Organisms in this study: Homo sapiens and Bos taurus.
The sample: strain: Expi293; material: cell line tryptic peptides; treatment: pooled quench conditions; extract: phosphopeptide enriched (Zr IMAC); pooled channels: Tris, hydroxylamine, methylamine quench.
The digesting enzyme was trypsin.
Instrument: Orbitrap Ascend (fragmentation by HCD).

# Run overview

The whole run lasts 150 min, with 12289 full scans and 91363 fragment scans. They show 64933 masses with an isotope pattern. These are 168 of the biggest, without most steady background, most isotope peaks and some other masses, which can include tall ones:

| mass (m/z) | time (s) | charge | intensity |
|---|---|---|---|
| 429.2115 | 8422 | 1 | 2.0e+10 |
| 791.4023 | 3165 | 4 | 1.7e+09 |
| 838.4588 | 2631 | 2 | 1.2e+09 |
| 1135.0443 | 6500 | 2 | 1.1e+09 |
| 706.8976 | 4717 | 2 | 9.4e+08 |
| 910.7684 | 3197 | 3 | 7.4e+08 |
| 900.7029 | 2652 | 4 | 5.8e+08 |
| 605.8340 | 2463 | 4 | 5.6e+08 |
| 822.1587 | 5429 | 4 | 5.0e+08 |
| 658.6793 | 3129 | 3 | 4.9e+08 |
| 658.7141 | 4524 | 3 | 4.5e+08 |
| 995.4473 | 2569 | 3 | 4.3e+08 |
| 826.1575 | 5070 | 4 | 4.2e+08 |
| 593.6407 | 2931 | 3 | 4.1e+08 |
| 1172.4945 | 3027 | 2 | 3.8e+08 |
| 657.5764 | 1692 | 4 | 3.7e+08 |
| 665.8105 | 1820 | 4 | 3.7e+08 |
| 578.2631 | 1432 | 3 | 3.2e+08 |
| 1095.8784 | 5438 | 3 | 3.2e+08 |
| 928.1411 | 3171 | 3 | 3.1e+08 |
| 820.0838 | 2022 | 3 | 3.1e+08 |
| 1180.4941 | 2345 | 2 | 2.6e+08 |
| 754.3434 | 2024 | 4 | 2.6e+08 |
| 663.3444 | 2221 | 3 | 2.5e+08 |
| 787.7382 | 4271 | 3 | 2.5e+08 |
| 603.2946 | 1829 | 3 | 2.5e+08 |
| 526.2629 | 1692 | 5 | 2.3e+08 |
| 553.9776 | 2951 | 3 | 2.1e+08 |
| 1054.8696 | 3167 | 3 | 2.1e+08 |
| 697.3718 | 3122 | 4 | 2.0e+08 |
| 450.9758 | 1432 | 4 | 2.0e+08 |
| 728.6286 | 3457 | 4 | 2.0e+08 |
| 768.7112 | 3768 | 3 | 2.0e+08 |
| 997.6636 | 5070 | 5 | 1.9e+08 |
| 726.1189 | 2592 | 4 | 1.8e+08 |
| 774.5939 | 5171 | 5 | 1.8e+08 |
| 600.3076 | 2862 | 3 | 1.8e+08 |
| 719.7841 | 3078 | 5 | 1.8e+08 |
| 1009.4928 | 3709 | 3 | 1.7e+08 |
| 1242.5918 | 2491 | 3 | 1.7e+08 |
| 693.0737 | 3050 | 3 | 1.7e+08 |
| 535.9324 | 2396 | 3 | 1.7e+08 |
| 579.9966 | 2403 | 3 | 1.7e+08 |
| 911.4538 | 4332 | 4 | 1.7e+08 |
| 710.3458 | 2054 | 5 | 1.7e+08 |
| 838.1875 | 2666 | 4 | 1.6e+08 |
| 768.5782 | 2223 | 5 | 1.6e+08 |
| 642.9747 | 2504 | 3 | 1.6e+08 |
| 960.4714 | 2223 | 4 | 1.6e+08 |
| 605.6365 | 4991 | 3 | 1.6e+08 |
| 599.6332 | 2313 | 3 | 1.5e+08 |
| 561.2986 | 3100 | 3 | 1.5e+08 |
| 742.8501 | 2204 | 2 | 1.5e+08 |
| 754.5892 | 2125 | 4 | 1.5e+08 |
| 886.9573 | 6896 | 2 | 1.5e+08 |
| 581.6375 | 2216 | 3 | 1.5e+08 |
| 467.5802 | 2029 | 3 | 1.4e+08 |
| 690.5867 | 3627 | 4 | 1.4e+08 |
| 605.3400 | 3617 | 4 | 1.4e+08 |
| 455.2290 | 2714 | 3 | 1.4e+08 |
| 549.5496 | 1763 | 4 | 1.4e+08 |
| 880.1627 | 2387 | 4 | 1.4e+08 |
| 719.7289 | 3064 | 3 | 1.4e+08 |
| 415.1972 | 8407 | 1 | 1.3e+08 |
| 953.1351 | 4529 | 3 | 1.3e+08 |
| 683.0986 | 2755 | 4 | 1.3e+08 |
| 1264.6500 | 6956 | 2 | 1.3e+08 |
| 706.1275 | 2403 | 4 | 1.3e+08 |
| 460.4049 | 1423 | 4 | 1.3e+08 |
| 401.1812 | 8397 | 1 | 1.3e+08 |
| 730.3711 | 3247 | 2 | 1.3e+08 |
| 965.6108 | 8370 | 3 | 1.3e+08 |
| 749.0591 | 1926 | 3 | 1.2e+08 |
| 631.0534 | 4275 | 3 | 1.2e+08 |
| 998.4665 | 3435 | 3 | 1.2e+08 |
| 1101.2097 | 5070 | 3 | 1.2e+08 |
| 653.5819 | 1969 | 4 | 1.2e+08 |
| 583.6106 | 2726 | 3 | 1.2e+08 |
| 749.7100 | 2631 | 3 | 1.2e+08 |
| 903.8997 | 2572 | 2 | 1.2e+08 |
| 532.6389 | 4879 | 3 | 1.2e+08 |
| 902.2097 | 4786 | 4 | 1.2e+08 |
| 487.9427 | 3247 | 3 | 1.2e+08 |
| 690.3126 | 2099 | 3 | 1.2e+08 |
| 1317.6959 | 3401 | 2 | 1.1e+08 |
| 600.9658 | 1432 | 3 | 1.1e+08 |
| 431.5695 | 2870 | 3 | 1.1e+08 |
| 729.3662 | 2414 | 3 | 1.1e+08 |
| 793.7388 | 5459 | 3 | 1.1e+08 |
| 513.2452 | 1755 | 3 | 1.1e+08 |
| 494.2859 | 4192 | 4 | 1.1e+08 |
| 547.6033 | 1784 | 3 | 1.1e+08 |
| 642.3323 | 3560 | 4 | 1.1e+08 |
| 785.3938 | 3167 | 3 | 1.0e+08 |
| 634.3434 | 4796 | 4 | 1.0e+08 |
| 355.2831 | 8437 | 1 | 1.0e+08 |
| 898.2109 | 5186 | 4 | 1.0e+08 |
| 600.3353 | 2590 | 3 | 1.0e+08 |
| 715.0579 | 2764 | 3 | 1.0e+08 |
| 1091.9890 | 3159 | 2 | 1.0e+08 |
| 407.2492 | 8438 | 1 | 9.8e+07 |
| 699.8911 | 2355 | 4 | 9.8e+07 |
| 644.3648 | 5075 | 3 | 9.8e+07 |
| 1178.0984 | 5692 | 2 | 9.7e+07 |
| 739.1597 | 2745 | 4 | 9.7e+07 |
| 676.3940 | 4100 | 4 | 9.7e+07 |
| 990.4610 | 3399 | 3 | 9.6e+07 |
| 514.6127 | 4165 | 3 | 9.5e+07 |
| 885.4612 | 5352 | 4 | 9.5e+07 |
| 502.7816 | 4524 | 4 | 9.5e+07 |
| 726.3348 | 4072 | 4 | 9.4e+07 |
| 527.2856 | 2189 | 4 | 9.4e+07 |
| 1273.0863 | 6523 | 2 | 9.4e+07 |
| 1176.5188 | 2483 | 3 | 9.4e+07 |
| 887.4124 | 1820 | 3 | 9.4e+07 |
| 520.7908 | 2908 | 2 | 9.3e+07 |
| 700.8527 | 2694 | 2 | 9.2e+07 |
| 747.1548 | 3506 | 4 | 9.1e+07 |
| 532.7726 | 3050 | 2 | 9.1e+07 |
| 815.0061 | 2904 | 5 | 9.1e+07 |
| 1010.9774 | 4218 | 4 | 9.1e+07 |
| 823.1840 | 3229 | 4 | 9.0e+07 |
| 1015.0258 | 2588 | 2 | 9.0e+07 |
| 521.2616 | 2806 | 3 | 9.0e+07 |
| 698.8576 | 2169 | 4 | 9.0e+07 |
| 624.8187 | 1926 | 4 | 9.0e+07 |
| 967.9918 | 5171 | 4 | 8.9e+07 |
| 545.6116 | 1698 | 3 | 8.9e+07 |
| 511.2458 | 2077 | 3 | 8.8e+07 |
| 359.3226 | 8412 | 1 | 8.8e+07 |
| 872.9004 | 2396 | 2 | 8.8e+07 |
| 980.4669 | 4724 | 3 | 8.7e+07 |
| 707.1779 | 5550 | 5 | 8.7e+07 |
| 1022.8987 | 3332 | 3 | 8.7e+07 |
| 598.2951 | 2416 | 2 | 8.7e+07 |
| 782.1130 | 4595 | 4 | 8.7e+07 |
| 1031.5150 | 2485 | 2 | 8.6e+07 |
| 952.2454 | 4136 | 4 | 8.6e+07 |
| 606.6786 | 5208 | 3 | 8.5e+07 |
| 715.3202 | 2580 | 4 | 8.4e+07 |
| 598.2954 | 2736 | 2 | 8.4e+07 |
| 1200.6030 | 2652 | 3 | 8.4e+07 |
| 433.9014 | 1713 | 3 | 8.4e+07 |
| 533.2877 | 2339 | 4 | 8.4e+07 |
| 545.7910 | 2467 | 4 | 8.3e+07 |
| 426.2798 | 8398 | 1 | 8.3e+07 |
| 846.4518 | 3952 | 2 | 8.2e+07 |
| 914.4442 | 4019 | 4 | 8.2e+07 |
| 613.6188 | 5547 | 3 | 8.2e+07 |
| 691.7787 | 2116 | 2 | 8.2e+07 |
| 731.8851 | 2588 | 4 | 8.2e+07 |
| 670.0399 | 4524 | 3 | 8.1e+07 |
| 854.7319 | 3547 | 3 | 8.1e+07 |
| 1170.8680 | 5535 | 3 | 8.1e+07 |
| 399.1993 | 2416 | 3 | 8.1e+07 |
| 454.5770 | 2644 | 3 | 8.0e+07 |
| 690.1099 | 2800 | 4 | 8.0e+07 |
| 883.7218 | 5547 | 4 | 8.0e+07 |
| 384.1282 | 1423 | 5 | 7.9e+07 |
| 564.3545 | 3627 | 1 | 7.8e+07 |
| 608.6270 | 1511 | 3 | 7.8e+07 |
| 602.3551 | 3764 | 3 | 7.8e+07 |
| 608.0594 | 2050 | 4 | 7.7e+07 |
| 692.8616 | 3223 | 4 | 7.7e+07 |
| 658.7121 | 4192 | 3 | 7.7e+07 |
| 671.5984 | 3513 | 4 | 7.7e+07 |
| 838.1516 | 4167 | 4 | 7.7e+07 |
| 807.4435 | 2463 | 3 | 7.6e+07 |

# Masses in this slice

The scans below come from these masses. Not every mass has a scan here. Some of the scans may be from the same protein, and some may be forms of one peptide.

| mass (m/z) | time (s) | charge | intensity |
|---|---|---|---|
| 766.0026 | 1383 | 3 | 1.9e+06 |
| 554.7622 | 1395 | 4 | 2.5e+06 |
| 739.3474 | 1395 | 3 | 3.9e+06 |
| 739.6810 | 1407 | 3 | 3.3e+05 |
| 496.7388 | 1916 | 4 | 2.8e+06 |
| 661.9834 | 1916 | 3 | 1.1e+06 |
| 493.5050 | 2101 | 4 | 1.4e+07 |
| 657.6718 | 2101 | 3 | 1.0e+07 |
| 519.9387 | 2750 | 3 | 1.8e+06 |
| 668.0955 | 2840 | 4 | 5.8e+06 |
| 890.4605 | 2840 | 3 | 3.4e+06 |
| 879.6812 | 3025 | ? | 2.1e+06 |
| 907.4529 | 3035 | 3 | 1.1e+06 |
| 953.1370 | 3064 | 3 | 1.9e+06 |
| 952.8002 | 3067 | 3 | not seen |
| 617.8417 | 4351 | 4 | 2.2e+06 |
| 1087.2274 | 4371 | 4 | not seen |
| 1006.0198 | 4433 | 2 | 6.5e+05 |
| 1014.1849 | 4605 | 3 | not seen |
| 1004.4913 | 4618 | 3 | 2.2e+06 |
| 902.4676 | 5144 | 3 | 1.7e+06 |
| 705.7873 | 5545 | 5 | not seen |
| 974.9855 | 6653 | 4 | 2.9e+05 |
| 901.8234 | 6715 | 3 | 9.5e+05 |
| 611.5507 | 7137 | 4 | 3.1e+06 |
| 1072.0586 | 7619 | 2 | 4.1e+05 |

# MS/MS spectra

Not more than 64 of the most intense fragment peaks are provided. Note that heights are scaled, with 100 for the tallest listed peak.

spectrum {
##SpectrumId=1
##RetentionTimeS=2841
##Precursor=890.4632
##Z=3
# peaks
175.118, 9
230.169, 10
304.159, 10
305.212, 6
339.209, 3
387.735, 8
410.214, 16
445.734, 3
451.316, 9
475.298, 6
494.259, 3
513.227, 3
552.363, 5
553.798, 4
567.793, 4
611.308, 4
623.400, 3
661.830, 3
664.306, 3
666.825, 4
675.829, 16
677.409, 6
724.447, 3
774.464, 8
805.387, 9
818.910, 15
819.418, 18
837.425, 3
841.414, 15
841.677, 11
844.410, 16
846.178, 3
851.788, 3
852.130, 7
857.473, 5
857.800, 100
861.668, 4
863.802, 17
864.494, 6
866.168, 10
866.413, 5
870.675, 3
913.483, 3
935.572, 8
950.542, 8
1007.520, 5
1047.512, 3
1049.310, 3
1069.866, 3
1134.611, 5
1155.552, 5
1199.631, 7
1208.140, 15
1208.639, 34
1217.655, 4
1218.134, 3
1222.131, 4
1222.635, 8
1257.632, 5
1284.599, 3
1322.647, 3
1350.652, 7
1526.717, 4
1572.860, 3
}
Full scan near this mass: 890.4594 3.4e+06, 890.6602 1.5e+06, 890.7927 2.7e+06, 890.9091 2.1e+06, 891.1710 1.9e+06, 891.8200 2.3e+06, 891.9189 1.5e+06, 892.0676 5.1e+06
Identified fragments:
  175.118 y1
  304.159 y2
  844.410 y7
  1155.552 y10
  1284.599 y11
  818.910 y14++
  913.483 b10++
  513.227 y4-NH3
  935.572 b3-H3PO4
  864.494 b10-H3PO4++
  1134.611 b15-H3PO4++
  857.800 p-H3PO4+++
  305.212 intact tag
  819.418 y14++ 13C
Possible identities:
#1 (tmtpro)-EK(tmtpro)S(ph)PVREPVDNLSPEER	90%

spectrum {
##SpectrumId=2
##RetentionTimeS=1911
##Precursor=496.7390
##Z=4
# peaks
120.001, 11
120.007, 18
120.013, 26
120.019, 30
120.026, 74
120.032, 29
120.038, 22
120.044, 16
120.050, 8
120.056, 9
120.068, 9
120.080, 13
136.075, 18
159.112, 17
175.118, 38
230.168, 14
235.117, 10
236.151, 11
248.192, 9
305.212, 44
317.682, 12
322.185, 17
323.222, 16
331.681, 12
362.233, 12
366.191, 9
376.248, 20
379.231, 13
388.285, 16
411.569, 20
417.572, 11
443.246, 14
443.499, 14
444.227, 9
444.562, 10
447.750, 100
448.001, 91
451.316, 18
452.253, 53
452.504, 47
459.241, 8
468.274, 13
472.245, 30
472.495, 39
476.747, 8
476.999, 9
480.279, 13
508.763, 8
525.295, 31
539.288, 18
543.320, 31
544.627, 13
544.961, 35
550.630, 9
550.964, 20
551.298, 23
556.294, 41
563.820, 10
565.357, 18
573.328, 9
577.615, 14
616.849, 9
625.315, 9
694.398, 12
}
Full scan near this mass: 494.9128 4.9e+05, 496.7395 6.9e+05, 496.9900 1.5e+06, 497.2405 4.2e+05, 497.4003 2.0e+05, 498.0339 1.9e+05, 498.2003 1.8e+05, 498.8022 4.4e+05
Identified fragments:
  175.118 y1
  322.185 y2
  459.241 y3
  556.294 y4
  468.274 b1
  525.295 b2
  331.681 b3++
  625.315 y5-H3PO4
  366.191 b4-H3PO4++
  472.245 p-H3PO4++++
  120.080 Imm-F
  136.075 Imm-Y
  305.212 intact tag
  472.495 p-H3PO4++++ 13C
Possible identities:
#1 (tmtpro)-YGHS(ph)K(tmtpro)S(ph)PHFR	99%

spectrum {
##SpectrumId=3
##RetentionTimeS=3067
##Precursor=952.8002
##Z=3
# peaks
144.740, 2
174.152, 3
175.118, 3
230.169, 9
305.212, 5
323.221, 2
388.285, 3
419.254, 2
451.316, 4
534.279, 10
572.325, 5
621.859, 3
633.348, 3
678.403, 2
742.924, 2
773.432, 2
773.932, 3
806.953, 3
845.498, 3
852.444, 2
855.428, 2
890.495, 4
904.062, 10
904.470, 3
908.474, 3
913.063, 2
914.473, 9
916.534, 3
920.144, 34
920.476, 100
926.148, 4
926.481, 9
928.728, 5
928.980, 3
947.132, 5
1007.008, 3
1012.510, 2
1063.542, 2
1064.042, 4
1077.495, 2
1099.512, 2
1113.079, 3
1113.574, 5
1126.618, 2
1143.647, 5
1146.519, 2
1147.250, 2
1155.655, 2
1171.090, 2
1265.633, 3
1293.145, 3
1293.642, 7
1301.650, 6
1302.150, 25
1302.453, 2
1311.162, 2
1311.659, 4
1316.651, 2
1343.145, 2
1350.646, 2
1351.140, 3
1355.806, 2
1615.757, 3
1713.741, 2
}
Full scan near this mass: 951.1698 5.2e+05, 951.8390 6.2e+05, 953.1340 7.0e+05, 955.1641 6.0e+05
Identified fragments:
  451.316 y1
  890.495 y6
  1143.647 y8
  572.325 y8++
  621.859 y9++
  1355.806 y10
  678.403 y10++
  742.924 y11++
  806.953 y12++
  419.254 b1
  534.279 b2
  633.348 b3
  1077.495 b9
  1713.741 b14
  1146.519 b20++
  1126.618 y8-NH3
  1063.542 y19-H3PO4++
  1113.079 y20-H3PO4++
  1615.757 b14-H3PO4
  920.144 p-H3PO4+++
  947.132 p-NH3+++
  305.212 intact tag
  920.476 p-H3PO4+++ 13C
  1064.042 y19-H3PO4++ 13C
  1113.574 y20-H3PO4++ 13C
Possible identities:
#1 (tmtpro)-NDVGGGGSES(ph)QELVPRPGGNNK(tmtpro)	85%
#2 (tmtpro)-NDVGGGGS(ph)ESQELVPRPGGNNK(tmtpro)	15%
These differ only in where the modification sits.

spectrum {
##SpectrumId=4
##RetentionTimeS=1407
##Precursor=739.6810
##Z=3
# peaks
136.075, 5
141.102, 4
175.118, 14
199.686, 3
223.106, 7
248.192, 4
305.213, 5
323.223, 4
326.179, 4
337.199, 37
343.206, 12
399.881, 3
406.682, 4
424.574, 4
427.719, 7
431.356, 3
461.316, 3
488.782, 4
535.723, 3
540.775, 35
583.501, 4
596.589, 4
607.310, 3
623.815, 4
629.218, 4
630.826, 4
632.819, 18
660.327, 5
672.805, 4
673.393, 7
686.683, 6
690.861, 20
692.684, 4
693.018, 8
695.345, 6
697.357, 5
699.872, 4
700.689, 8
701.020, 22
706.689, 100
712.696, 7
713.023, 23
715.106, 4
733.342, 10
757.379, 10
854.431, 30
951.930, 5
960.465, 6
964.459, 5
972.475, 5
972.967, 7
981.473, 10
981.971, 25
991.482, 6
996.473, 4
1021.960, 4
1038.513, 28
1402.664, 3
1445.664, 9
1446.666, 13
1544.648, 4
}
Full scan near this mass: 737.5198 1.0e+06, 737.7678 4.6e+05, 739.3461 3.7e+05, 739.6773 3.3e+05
Identified fragments:
  175.118 y1
  343.206 y3
  660.327 y6
  757.379 y7
  854.431 y8
  427.719 y8++
  1038.513 y10
  461.316 b1
  673.393 b3
  337.199 b3++
  326.179 y3-NH3
  1445.664 y15-H3PO4
  540.775 b8-H3PO4++
  632.819 b10-H3PO4++
  672.805 b10-H2O++
  972.475 b17-H3PO4++
  706.689 p-H3PO4+++
  733.342 p-H2O+++
  305.213 intact tag
  1446.666 y15-H3PO4 13C
Possible identities:
#1 (tmtpro)-RPDHSGGS(ph)PSPPTSEPAR isolated at M+1	85%
#2 (tmtpro)-RPDHS(ph)GGSPSPPTSEPAR isolated at M+1	5%
These differ only in where the modification sits.

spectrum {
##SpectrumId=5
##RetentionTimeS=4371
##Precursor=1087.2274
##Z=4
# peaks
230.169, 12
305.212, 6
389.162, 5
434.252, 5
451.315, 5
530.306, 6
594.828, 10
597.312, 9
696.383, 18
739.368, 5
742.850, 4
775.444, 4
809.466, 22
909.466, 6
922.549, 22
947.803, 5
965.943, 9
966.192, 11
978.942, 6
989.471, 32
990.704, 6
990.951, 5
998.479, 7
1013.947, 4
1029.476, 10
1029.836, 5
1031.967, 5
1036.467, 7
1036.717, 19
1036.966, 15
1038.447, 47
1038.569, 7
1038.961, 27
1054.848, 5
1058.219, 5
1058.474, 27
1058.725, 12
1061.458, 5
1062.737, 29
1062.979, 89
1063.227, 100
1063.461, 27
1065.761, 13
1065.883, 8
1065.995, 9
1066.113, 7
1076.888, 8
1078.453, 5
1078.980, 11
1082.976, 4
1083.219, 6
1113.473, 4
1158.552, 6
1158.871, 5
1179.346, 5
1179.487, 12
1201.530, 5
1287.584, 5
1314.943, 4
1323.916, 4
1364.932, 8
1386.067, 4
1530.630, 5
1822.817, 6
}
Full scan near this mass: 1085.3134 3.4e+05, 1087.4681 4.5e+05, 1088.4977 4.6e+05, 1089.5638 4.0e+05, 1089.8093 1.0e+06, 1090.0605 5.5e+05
Identified fragments:
  434.252 b1
  597.312 b2
  696.383 b3
  809.466 b4
  922.549 b5
  530.306 b6++
  594.828 b7++
  739.368 b10++
  909.466 b18+++
  947.803 b19+++
  389.162 y4-H3PO4
  1113.473 y16-H3PO4++
  1386.067 y21-H3PO4++
  1530.630 y24-H3PO4++
  1062.737 p-H3PO4++++
  1082.976 p-NH3++++
  305.212 intact tag
  1062.979 p-H3PO4++++ 13C
  1063.227 p-H3PO4++++ 13C2
  1083.219 p-NH3++++ 13C
Possible identities:
#1 (tmtpro)-EYVLLHESSDTSEIDRK(tmtpro)DDEDEEEEEEVS(ph)DS	70%
#2 (tmtpro)-EYVLLHESSDTS(ph)EIDRK(tmtpro)DDEDEEEEEEVSDS	10%
These differ only in where the modification sits.

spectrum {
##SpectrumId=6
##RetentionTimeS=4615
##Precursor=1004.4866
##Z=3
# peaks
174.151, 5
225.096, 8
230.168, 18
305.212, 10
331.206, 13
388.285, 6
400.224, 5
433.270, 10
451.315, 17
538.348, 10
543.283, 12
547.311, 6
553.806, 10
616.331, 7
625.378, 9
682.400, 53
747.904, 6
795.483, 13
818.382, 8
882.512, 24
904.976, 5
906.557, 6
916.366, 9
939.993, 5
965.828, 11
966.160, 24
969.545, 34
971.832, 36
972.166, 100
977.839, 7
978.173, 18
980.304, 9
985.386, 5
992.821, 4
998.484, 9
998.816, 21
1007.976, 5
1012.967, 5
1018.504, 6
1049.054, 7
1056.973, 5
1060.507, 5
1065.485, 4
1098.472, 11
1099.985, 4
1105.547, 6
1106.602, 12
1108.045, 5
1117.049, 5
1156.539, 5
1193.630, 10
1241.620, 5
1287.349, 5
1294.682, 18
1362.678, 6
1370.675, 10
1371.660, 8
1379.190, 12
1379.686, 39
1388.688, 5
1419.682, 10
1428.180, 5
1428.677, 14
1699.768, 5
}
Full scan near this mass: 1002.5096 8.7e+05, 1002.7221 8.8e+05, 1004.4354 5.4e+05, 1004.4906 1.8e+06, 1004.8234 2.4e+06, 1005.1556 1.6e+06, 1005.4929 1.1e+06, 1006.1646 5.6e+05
Identified fragments:
  451.315 y1
  538.348 y2
  625.378 y3
  682.400 y4
  795.483 y5
  882.512 y6
  969.545 y7
  1106.602 y8
  553.806 y8++
  1193.630 y9
  1294.682 y10
  747.904 y12++
  904.976 y15++
  433.270 b1
  547.311 b2
  916.366 b5
  1065.485 b17++
  616.331 b3-H3PO4
  818.382 b5-H3PO4
  985.386 b6-H2O
  1018.504 b7-H3PO4
  1098.472 b7-H2O
  1419.682 b11-H3PO4
  1699.768 b13-H2O
  1012.967 b16-H2O++
  1056.973 b17-NH3++
  1099.985 b18-H2O++
  1156.539 b19-H2O++
  971.832 p-H3PO4+++
  998.484 p-H2O+++
  998.816 p-NH3+++
  225.096 int(SH)
  305.212 intact tag
  972.166 p-H3PO4+++ 13C
Possible identities:
#1 (tmtpro)-QNS(ph)SDSISSLNSITSHSSIGSSK(tmtpro)	75%
#2 (tmtpro)-QNSS(ph)DSISSLNSITSHSSIGSSK(tmtpro)	20%
These differ only in where the modification sits.

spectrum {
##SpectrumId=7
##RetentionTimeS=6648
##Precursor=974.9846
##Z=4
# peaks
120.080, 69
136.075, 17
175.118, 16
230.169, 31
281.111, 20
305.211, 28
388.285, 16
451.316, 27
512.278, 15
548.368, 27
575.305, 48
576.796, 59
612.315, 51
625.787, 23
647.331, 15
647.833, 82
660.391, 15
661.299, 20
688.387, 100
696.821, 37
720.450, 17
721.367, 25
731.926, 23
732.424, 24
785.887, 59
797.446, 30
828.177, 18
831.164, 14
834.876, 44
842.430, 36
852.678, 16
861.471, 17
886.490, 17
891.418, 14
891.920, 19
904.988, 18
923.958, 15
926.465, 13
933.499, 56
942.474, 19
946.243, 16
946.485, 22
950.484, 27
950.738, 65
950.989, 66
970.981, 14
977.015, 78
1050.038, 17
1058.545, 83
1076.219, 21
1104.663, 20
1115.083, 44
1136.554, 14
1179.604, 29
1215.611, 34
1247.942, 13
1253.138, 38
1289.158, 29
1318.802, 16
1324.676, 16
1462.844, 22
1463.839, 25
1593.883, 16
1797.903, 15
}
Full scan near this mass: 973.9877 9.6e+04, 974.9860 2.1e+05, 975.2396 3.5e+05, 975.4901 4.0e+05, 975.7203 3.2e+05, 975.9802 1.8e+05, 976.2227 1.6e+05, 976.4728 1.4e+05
Identified fragments:
  451.316 y1
  548.368 y2
  1104.663 y7
  1318.802 y9
  1462.844 y11
  731.926 y11++
  1593.883 y12
  797.446 y12++
  861.471 y13++
  904.988 y14++
  933.499 y15++
  977.015 y16++
  1058.545 y17++
  1115.083 y18++
  1179.604 y19++
  1253.138 y20++
  625.787 b8++
  661.299 b9++
  696.821 b10++
  834.876 b12++
  891.418 b13++
  1050.038 y17-NH3++
  575.305 b3-H3PO4
  688.387 b4-H3PO4
  886.490 b6-H3PO4
  512.278 b7-H3PO4++
  576.796 b8-H3PO4++
  612.315 b9-H3PO4++
  647.833 b10-H3PO4++
  721.367 b11-H3PO4++
  785.887 b12-H3PO4++
  842.430 b13-H3PO4++
  923.958 b14-H3PO4++
  950.484 p-H3PO4++++
  120.080 Imm-F
  136.075 Imm-Y
  305.211 intact tag
  732.424 y11++ 13C
  891.920 b13++ 13C
  950.738 p-H3PO4++++ 13C
  950.989 p-H3PO4++++ 13C2
  1463.839 y11 13C
Possible identities:
#1 (tmtpro)-S(ph)NSIPTHEAAFELYSGSQMGSTLSLAERPK(tmtpro)	80%
#2 (tmtpro)-SNS(ph)IPTHEAAFELYSGSQMGSTLSLAERPK(tmtpro)	15%
These differ only in where the modification sits.

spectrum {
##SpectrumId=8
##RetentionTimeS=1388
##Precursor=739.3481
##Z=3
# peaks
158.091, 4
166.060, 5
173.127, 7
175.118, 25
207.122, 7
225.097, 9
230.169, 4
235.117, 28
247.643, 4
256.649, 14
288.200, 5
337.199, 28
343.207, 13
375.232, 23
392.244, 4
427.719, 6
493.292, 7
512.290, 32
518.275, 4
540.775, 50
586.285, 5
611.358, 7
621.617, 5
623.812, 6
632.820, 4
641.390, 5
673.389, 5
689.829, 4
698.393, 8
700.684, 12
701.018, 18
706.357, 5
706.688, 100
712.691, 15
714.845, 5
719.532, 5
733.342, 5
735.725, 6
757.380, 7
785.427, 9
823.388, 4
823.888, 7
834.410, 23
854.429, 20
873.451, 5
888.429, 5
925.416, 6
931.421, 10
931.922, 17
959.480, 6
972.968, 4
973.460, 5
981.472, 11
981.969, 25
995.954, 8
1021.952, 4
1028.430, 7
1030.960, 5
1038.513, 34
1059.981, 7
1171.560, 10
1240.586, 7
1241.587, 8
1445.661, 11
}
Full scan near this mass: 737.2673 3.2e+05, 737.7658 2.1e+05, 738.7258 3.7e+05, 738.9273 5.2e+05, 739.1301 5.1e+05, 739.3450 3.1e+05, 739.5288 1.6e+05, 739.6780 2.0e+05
Identified fragments:
  175.118 y1
  343.207 y3
  757.380 y7
  854.429 y8
  427.719 y8++
  1038.513 y10
  673.389 b3
  337.199 b3++
  158.091 y1-NH3
  1445.661 y15-H3PO4
  540.775 b8-H3PO4++
  632.820 b10-H3PO4++
  888.429 b15-H3PO4++
  706.688 p-H3PO4+++
  733.342 p-H2O+++
  225.097 int(HS)
Possible identities:
#1 (tmtpro)-RPDHSGGS(ph)PSPPTSEPAR	85%

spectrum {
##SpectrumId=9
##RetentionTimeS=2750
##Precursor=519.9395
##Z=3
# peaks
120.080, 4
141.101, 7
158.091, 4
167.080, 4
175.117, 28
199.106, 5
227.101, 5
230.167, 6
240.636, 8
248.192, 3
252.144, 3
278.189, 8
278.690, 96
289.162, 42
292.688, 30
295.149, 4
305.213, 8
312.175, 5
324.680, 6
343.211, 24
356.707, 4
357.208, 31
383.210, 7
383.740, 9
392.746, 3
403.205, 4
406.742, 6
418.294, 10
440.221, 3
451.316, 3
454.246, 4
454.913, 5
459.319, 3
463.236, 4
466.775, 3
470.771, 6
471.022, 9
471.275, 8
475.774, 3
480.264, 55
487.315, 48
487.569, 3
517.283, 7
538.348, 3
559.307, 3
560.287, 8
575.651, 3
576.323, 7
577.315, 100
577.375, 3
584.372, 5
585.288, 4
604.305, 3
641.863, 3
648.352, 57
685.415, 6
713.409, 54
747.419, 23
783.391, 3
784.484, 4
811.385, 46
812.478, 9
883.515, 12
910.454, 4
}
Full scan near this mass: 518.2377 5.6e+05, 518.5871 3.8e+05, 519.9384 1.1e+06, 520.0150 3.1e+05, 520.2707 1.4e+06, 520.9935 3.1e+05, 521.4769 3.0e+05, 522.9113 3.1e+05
Identified fragments:
  175.117 y1
  312.175 y2
  383.210 y3
  480.264 y4
  240.636 y4++
  577.315 y5
  289.162 y5++
  648.352 y6
  324.680 y6++
  747.419 y7
  418.294 b1
  585.288 b2
  811.385 b4
  910.454 b5
  158.091 y1-NH3
  295.149 y2-NH3
  463.236 y4-NH3
  560.287 y5-NH3
  487.315 b2-H3PO4
  584.372 b3-H3PO4
  713.409 b4-H3PO4
  812.478 b5-H3PO4
  883.515 b6-H3PO4
  783.391 a4
  199.106 int(PE-CO)
  227.101 int(PE)
  403.205 int(PPAH)
  305.213 intact tag
Possible identities:
#1 (tmtpro)-LS(ph)PEVAPPAHR	99%

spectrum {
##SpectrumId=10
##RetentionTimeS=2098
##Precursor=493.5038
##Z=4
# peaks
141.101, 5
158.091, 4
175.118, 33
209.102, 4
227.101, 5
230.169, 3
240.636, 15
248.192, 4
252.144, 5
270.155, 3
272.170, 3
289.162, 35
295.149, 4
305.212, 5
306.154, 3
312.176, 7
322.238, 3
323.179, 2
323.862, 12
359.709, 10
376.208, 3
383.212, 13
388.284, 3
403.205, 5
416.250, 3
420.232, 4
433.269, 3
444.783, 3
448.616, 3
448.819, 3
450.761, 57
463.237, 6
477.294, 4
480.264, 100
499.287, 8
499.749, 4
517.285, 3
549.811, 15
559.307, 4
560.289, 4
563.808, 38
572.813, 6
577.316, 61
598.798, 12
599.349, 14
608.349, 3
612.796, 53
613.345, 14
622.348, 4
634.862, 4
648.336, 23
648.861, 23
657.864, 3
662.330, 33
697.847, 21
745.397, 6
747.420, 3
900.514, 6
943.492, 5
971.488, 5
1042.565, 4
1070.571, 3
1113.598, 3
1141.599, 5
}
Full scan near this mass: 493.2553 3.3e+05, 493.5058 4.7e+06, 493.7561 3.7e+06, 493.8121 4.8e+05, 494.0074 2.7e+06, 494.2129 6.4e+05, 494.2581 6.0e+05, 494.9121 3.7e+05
Against scan 9, the neutral mass is about 413.19 Da heavier. Shared peaks include scan 9's y1, y2, y3, y4, y4++, y5, y5++ and y7.
Identified fragments:
  175.118 y1
  312.176 y2
  383.212 y3
  480.264 y4
  240.636 y4++
  577.316 y5
  289.162 y5++
  747.420 y7
  433.269 b1
  359.709 b3++
  416.250 b4++
  499.749 b5++
  612.796 b7++
  662.330 b8++
  697.847 b9++
  158.091 y1-NH3
  295.149 y2-NH3
  463.237 y4-NH3
  560.289 y5-NH3
  900.514 b5-H3PO4
  450.761 b5-H3PO4++
  499.287 b6-H3PO4++
  563.808 b7-H3PO4++
  613.345 b8-H3PO4++
  648.861 b9-H3PO4++
  209.102 int(AH)
  227.101 int(PE)
  306.154 int(PAH)
  403.205 int(PPAH)
  305.212 intact tag
Possible identities:
#1 (tmtpro)-QERLS(ph)PEVAPPAHR	99%

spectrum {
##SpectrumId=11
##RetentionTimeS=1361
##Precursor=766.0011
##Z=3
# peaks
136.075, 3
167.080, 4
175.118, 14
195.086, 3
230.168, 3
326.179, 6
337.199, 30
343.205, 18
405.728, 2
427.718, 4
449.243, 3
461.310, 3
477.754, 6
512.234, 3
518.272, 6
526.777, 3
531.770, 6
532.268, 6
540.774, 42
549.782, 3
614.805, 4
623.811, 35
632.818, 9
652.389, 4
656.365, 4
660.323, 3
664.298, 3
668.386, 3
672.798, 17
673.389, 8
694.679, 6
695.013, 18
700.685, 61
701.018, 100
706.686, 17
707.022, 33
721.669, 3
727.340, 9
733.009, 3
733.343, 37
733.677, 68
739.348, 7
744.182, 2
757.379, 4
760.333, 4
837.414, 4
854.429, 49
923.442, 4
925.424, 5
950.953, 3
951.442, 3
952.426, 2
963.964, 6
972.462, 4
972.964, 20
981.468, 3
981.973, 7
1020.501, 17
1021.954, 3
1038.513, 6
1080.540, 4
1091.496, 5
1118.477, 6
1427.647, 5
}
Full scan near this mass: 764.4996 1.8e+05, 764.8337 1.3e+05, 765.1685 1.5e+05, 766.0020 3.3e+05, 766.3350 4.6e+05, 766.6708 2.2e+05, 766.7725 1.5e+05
Relative to scan 8, this peptide measures about 79.96 Da heavier. Shared peaks include that scan's b3, b3++, y1, y3, y7, y8 and y8++. Moved by the same mass: that scan's y10 to 1118.477.
Identified fragments:
  175.118 y1
  343.205 y3
  660.323 y6
  757.379 y7
  854.429 y8
  427.718 y8++
  1118.477 y10
  461.310 b1
  673.389 b3
  337.199 b3++
  405.728 b4++
  449.243 b5++
  477.754 b6++
  326.179 y3-NH3
  923.442 y9-H3PO4
  1020.501 y10-H3PO4
  656.365 b3-NH3
  1080.540 b8-H3PO4
  540.774 b8-H3PO4++
  672.798 b10-H3PO4++
  733.343 p-H3PO4+++
  760.333 p-NH3+++
  512.234 int(PPTSE)
  733.677 p-H3PO4+++ 13C
Possible identities:
#1 (tmtpro)-RPDHSGGS(ph)PS(ph)PPTSEPAR	99%

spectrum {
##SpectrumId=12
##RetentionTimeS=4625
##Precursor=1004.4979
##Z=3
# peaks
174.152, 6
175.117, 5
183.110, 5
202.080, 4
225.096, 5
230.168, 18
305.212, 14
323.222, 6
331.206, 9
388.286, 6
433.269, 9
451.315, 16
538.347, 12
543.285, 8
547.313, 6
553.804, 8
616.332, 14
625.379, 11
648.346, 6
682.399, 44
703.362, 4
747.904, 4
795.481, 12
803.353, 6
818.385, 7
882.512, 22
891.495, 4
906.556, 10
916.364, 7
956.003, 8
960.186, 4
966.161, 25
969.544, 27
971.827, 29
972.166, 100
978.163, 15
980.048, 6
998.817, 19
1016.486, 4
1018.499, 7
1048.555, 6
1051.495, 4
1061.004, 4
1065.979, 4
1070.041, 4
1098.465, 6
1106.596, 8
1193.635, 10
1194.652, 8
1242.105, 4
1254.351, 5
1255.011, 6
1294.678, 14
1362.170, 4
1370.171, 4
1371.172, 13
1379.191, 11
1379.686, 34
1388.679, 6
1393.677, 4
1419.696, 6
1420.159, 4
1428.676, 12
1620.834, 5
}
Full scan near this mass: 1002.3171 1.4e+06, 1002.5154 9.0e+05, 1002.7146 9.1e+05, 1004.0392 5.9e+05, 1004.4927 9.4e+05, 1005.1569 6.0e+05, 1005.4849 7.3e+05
Identified fragments:
  451.315 y1
  538.347 y2
  625.379 y3
  682.399 y4
  795.481 y5
  882.512 y6
  969.544 y7
  1106.596 y8
  553.804 y8++
  1193.635 y9
  1294.678 y10
  747.904 y12++
  1048.555 y18++
  433.269 b1
  547.313 b2
  916.364 b5
  616.332 b3-H3PO4
  703.362 b4-H3PO4
  818.385 b5-H3PO4
  1018.499 b7-H3PO4
  1098.465 b7-H2O
  1419.696 b11-H3PO4
  1016.486 b17-H3PO4++
  971.827 p-H3PO4+++
  998.817 p-NH3+++
  202.080 int(NS)
  225.096 int(SH)
  305.212 intact tag
Possible identities:
#1 (tmtpro)-QNS(ph)SDSISSLNSITSHSSIGSSK(tmtpro)	85%
#2 (tmtpro)-QNSS(ph)DSISSLNSITSHSSIGSSK(tmtpro)	15%
These differ only in where the modification sits.

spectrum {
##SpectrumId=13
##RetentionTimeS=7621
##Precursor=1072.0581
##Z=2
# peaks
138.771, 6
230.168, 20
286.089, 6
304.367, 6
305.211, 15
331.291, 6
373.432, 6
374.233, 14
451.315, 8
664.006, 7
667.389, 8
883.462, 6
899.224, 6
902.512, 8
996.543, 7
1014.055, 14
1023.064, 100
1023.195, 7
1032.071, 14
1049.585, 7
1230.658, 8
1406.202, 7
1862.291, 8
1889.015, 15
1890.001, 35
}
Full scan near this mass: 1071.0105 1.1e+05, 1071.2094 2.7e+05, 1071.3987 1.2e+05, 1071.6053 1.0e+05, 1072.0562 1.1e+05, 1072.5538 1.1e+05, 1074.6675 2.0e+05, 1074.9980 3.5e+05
Identified fragments:
  451.315 y1
  667.389 y3
  883.462 y5
  996.543 y6
  902.512 b6-H3PO4
  1049.585 b7-H3PO4
  1023.064 p-H3PO4++
  305.211 intact tag
Possible identities:
#1 (tmtpro)-S(ph)LTNLSFLTDSEK(tmtpro)	95%

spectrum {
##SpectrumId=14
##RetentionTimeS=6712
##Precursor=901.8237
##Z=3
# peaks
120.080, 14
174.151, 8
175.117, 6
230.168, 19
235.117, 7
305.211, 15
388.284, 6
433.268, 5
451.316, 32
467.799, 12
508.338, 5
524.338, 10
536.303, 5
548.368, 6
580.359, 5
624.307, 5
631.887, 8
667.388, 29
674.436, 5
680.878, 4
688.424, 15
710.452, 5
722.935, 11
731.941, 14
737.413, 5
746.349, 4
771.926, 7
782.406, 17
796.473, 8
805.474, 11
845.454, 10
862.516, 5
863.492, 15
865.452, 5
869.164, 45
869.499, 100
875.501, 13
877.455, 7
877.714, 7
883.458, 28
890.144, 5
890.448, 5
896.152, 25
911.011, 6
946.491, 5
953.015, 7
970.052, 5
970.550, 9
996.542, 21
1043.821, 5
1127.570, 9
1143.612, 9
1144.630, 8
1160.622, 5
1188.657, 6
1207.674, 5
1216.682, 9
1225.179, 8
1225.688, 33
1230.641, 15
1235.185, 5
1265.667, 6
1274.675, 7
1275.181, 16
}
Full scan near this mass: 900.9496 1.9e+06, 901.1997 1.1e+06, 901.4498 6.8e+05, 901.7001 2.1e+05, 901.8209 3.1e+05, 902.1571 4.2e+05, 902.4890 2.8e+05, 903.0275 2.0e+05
Relative to scan 13, this peptide measures about 560.35 Da heavier. Shared peaks include scan 13's y1, y3, y5 and y6.
Identified fragments:
  451.316 y1
  580.359 y2
  667.388 y3
  782.406 y4
  883.458 y5
  996.542 y6
  1143.612 y7
  1230.641 y8
  433.268 b1
  680.878 b6++
  737.413 b7++
  911.011 b10++
  865.452 y5-H2O
  467.799 b3-H3PO4++
  524.338 b4-H3PO4++
  631.887 b6-H3PO4++
  688.424 b7-H3PO4++
  731.941 b8-H3PO4++
  771.926 b8-H2O++
  805.474 b9-H3PO4++
  845.454 b9-H2O++
  953.015 b11-NH3++
  970.052 b12-H3PO4++
  869.164 p-H3PO4+++
  896.152 p-NH3+++
  120.080 Imm-F
  305.211 intact tag
  869.499 p-H3PO4+++ 13C
  970.550 b12-H3PO4++ 13C
Possible identities:
#1 (tmtpro)-QK(tmtpro)S(ph)LTNLSFLTDSEK(tmtpro)	98%

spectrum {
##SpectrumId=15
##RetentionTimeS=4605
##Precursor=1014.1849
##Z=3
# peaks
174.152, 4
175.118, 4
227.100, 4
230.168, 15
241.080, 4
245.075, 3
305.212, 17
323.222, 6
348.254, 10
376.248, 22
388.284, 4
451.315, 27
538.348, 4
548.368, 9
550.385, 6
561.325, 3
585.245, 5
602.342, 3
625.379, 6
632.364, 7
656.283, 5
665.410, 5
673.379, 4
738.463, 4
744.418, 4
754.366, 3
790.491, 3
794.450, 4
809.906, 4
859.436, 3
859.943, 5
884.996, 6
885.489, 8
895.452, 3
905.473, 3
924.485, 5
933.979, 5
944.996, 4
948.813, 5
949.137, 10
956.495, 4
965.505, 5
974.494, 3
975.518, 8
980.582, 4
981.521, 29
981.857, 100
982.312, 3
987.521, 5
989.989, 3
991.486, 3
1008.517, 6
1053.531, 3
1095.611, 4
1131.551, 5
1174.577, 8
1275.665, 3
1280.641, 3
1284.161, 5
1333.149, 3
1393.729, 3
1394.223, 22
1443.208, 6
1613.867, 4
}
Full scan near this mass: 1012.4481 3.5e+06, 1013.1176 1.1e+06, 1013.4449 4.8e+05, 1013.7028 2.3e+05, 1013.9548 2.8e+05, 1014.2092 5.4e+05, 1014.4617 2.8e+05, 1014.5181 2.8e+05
Identified fragments:
  451.315 y1
  538.348 y2
  625.379 y3
  738.463 y4
  980.582 y6
  1095.611 y7
  905.473 y10++
  933.979 y11++
  991.486 y12++
  1333.149 y19++
  376.248 b1
  602.342 b3
  673.379 b4
  744.418 b5
  1174.577 b9
  884.996 y11-H3PO4++
  1284.161 y19-H3PO4++
  924.485 b13-H3PO4++
  348.254 a1
  981.521 p-H3PO4+++
  1008.517 p-NH3+++
  305.212 intact tag
Possible identities:
#1 (tmtpro)-APEAAVSEDGK(tmtpro)S(ph)DDELLSSK(tmtpro)	99%

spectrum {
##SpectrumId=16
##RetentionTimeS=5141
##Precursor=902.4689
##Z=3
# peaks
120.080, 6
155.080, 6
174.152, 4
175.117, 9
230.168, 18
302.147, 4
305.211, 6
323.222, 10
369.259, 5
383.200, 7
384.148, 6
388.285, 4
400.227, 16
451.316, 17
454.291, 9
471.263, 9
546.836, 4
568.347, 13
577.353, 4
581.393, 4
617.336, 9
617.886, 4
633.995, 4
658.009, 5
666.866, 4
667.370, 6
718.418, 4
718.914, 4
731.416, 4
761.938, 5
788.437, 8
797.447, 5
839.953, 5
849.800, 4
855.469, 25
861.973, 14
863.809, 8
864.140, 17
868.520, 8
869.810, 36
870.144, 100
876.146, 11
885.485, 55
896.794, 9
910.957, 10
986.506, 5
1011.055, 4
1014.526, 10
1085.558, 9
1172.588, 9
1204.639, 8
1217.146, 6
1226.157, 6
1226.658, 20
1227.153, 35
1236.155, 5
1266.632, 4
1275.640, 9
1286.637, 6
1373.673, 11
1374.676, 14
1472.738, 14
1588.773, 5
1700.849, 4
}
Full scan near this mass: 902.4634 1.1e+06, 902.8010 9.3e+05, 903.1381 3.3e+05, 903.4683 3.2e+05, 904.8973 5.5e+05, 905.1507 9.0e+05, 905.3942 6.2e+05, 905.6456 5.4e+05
Identified fragments:
  175.117 y1
  400.227 y4
  471.263 y5
  731.416 y7
  788.437 y8
  885.485 y9
  1014.526 y10
  1085.558 y11
  1172.588 y12
  1286.637 y13
  1373.673 y14
  1472.738 y15
  1700.849 y17
  369.259 b1++
  617.336 b5++
  666.866 b6++
  910.957 b11++
  383.200 y4-NH3
  454.291 b3-H3PO4++
  568.347 b5-H3PO4++
  617.886 b6-H3PO4++
  718.418 b8-H3PO4++
  761.938 b9-H3PO4++
  797.447 b10-H3PO4++
  861.973 b11-H3PO4++
  1217.146 b19-H3PO4++
  869.810 p-H3PO4+++
  896.794 p-NH3+++
  155.080 int(PG)
  302.147 int(PGF)
  120.080 Imm-F
  305.211 intact tag
  667.370 b6++ 13C
  718.914 b8-H3PO4++ 13C
  870.144 p-H3PO4+++ 13C
  1374.676 y14 13C
Possible identities:
#1 (tmtpro)-K(tmtpro)TS(ph)LDVSNSAEPGFLAPGAR	80%
#2 (tmtpro)-K(tmtpro)T(ph)SLDVSNSAEPGFLAPGAR	15%
These differ only in where the modification sits.

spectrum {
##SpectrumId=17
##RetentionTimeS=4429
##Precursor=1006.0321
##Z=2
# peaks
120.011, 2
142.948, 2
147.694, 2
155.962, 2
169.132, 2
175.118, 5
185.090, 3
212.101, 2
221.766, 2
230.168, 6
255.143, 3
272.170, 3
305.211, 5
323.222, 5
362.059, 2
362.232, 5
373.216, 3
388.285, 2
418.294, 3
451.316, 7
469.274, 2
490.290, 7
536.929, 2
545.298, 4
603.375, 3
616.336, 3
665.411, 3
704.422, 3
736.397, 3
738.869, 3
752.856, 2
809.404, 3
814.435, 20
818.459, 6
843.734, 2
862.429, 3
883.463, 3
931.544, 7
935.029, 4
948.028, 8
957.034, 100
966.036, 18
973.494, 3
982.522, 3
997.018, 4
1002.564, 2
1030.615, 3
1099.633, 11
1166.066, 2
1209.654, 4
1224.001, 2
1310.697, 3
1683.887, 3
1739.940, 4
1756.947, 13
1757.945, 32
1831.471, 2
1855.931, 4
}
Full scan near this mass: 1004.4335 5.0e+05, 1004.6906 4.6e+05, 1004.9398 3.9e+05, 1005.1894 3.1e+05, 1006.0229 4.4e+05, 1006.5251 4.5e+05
Identified fragments:
  175.118 y1
  272.170 y2
  373.216 y3
  545.298 y5
  616.336 y6
  814.435 y8
  362.232 b1
  490.290 b2
  603.375 b3
  704.422 b4
  818.459 b5
  931.544 b6
  1030.615 b7
  255.143 y2-NH3
  883.463 y9-H3PO4
  982.522 y10-H3PO4
  1209.654 y12-H3PO4
  1310.697 y13-H3PO4
  1099.633 b8-H3PO4
  957.034 p-H3PO4++
  997.018 p-H2O++
  305.211 intact tag
Possible identities:
#1 (tmtpro)-GQLTNIVS(ph)PTAATTPR	90%

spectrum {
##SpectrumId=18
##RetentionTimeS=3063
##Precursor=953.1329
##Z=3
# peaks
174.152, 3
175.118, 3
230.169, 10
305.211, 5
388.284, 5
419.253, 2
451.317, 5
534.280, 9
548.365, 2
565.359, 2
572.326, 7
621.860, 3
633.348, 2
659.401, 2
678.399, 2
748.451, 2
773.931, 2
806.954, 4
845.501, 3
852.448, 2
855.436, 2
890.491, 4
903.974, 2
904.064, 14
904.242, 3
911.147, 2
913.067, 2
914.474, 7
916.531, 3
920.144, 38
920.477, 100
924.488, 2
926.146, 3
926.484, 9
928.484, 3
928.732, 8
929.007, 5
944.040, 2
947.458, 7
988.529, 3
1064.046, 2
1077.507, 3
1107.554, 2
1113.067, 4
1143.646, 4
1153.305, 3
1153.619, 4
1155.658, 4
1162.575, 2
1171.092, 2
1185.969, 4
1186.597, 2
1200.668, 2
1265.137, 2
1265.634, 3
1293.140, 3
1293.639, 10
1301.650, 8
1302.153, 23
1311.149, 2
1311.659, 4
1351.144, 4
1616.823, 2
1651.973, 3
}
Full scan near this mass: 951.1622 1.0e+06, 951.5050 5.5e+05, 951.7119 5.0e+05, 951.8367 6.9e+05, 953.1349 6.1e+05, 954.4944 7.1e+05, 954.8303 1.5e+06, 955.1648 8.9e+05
Identified fragments:
  451.317 y1
  565.359 y2
  890.491 y6
  1143.646 y8
  572.326 y8++
  621.860 y9++
  678.399 y10++
  806.954 y12++
  419.253 b1
  534.280 b2
  633.348 b3
  1077.507 b9
  1113.067 y20-H3PO4++
  920.144 p-H3PO4+++
  305.211 intact tag
  920.477 p-H3PO4+++ 13C
Possible identities:
#1 (tmtpro)-NDVGGGGSES(ph)QELVPRPGGNNK(tmtpro) isolated at M+1	90%
#2 (tmtpro)-NDVGGGGS(ph)ESQELVPRPGGNNK(tmtpro) isolated at M+1	10%
These differ only in where the modification sits.

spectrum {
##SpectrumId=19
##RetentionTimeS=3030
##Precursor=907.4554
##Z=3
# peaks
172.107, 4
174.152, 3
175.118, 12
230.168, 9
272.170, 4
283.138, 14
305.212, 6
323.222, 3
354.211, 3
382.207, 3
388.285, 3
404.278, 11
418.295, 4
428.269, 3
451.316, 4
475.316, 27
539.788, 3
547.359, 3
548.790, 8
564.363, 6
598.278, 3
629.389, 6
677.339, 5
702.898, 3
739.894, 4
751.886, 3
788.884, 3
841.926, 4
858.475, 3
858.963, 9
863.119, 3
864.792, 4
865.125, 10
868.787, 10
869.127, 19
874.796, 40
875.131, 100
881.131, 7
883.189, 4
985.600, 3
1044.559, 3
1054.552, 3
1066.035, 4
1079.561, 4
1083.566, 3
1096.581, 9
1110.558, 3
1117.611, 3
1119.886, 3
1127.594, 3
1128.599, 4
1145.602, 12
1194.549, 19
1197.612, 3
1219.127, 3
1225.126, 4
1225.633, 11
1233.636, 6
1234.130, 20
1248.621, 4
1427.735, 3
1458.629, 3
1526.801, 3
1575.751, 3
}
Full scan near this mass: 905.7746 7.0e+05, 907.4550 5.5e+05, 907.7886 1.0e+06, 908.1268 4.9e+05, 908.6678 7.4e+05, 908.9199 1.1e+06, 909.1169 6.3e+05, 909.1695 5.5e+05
Identified fragments:
  175.118 y1
  428.269 y3
  1194.549 y11
  1575.751 y15
  404.278 b1
  475.316 b2
  629.389 b4
  1044.559 b9
  1145.602 b10
  1427.735 b13
  1526.801 b14
  1096.581 y11-H3PO4
  548.790 y11-H3PO4++
  1127.594 b10-H2O
  1117.611 a10
  874.796 p-H3PO4+++
  283.138 int(PGQ)
  382.207 int(PGQV)
  305.212 intact tag
  875.131 p-H3PO4+++ 13C
  1128.599 b10-H2O 13C
Possible identities:
#1 (tmtpro)-VAPGPSSGSTPGQVPGSSALSS(ph)PRR	55%
#2 (tmtpro)-VAPGPSSGSTPGQVPGSSALS(ph)SPRR	15%
#3 (tmtpro)-VAPGPSSGSTPGQVPGSS(ph)ALSSPRR	10%
#4 (tmtpro)-VAPGPSSGSTPGQVPGS(ph)SALSSPRR	10%
These differ only in where the modification sits.

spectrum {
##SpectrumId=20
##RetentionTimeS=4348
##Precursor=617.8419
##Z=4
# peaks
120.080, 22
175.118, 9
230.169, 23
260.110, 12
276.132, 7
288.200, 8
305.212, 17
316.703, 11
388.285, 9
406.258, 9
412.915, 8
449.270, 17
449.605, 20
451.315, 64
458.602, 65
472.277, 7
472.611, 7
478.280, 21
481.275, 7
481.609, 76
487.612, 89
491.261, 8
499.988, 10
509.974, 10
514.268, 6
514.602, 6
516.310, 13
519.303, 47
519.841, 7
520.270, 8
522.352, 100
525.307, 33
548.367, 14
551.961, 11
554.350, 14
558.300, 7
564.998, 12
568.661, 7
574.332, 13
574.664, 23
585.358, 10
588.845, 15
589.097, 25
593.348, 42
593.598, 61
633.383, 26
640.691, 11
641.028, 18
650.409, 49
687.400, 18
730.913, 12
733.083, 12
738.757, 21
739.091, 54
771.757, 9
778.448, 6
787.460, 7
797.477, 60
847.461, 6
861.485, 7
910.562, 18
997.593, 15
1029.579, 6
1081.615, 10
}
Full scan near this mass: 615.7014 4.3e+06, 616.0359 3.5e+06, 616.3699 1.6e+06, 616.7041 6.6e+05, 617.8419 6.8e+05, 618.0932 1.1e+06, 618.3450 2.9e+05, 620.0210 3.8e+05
Identified fragments:
  451.315 y1
  522.352 y2
  650.409 y3
  797.477 y4
  910.562 y5
  997.593 y6
  406.258 b1
  519.841 b4++
  491.261 b7+++
  520.270 b8+++
  633.383 y3-NH3
  554.350 b5-H3PO4++
  687.400 b7-H3PO4++
  730.913 b8-H3PO4++
  787.460 b9-H3PO4++
  593.348 p-H3PO4++++
  120.080 Imm-F
  305.212 intact tag
  593.598 p-H3PO4++++ 13C
Possible identities:
#1 (tmtpro)-TLSK(tmtpro)S(ph)EHSLFQAK(tmtpro)	90%
#2 (tmtpro)-TLS(ph)K(tmtpro)SEHSLFQAK(tmtpro)	10%
These differ only in where the modification sits.

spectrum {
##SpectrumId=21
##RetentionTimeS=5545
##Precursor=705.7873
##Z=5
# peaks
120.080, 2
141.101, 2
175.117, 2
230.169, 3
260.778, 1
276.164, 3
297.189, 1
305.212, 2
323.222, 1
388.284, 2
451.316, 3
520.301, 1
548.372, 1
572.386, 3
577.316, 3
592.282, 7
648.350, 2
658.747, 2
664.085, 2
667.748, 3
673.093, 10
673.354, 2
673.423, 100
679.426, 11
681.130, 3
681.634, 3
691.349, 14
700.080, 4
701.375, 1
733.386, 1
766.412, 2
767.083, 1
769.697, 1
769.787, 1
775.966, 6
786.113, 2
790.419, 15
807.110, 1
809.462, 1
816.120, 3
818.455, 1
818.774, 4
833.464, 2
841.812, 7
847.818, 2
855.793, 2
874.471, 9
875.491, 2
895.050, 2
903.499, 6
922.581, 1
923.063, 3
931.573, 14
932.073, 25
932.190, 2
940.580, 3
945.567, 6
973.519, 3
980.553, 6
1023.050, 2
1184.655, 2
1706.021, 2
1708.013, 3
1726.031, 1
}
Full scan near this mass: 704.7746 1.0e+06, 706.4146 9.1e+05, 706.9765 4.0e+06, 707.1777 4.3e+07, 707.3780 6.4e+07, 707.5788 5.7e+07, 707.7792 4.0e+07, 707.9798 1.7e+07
Identified fragments:
  175.117 y1
  577.316 y5
  648.350 y6
  973.519 y9
  733.386 y16+++
  766.412 y17+++
  818.455 y19+++
  874.471 y21+++
  592.282 b3
  691.349 b4
  790.419 b5
  903.499 b6
  305.212 intact tag
Possible identities:
#1 (tmtpro)-DGDVVLPAGVVVK(tmtpro)QERLS(ph)PEVAPPAHR isolated at M+1	90%

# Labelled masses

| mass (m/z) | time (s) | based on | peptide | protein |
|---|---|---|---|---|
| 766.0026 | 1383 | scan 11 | (tmtpro)-RPDHSGGS(ph)PS(ph)PPTSEPAR | SNIP1 |
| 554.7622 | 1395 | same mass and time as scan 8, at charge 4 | (tmtpro)-RPDHSGGS(ph)PSPPTSEPAR | SNIP1 |
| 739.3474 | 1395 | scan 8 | (tmtpro)-RPDHSGGS(ph)PSPPTSEPAR | SNIP1 |
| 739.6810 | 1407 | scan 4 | (tmtpro)-RPDHSGGS(ph)PSPPTSEPAR isolated at M+1 (site uncertain) | SNIP1 |
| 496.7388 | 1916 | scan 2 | (tmtpro)-YGHS(ph)K(tmtpro)S(ph)PHFR | RBM23 |
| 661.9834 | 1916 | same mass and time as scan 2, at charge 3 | (tmtpro)-YGHS(ph)K(tmtpro)S(ph)PHFR | RBM23 |
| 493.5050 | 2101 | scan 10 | (tmtpro)-QERLS(ph)PEVAPPAHR | SNIP1 |
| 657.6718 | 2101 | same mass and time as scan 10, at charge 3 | (tmtpro)-QERLS(ph)PEVAPPAHR | SNIP1 |
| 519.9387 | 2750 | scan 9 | (tmtpro)-LS(ph)PEVAPPAHR | SNIP1 |
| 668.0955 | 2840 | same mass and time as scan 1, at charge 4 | (tmtpro)-EK(tmtpro)S(ph)PVREPVDNLSPEER | RBM23 |
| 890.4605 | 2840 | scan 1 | (tmtpro)-EK(tmtpro)S(ph)PVREPVDNLSPEER | RBM23 |
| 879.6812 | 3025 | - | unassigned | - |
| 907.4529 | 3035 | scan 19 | (tmtpro)-VAPGPSSGSTPGQVPGSSALSS(ph)PRR (site uncertain) | NAV1 |
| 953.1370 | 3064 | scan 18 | (tmtpro)-NDVGGGGSES(ph)QELVPRPGGNNK(tmtpro) isolated at M+1 (site uncertain) | SNIP1 |
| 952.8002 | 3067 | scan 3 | (tmtpro)-NDVGGGGSES(ph)QELVPRPGGNNK(tmtpro) (site uncertain) | SNIP1 |
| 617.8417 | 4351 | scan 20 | (tmtpro)-TLSK(tmtpro)S(ph)EHSLFQAK(tmtpro) (site uncertain) | NAV1 |
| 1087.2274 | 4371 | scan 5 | (tmtpro)-EYVLLHESSDTSEIDRK(tmtpro)DDEDEEEEEEVS(ph)DS (uncertain) | SNIP1, if the peptide is right |
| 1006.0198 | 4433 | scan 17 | (tmtpro)-GQLTNIVS(ph)PTAATTPR | NAV1 |
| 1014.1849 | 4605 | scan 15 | (tmtpro)-APEAAVSEDGK(tmtpro)S(ph)DDELLSSK(tmtpro) | NAV1 |
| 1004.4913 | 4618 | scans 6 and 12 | (tmtpro)-QNS(ph)SDSISSLNSITSHSSIGSSK(tmtpro) (site uncertain) | NAV1 |
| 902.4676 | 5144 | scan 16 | (tmtpro)-K(tmtpro)TS(ph)LDVSNSAEPGFLAPGAR (site uncertain) | NAV1 |
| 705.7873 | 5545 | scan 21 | (tmtpro)-DGDVVLPAGVVVK(tmtpro)QERLS(ph)PEVAPPAHR isolated at M+1 | SNIP1 |
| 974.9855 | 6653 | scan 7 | (tmtpro)-S(ph)NSIPTHEAAFELYSGSQMGSTLSLAERPK(tmtpro) (site uncertain) | NAV1 |
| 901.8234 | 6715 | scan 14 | (tmtpro)-QK(tmtpro)S(ph)LTNLSFLTDSEK(tmtpro) | NAV1 |
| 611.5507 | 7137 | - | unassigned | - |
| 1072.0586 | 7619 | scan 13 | (tmtpro)-S(ph)LTNLSFLTDSEK(tmtpro) | NAV1 |

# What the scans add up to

- Scans 1 and 2: 2 peptides of Probable RNA-binding protein 23 (RBM23, Q86U06). These scans cover residues 137-163 of its 439 residues.
- Scans 3, 4, 8, 9, 10, 11, 18 and 21: 5 peptides of Smad nuclear-interacting protein 1 (SNIP1, Q8TAD8). These scans cover residues 18-62 and 193-214 of its 396 residues. Scan 5 may belong here too.
- Scans 6, 7, 12, 13, 14, 15, 16, 17, 19 and 20: 9 peptides of Neuron navigator 1 (NAV1, Q8NEY1). These scans cover residues 88-102, 138-150, 188-207, 646-665, 993-1008, 1012-1041, 1179-1201 and 1361-1385 of its 1877 residues.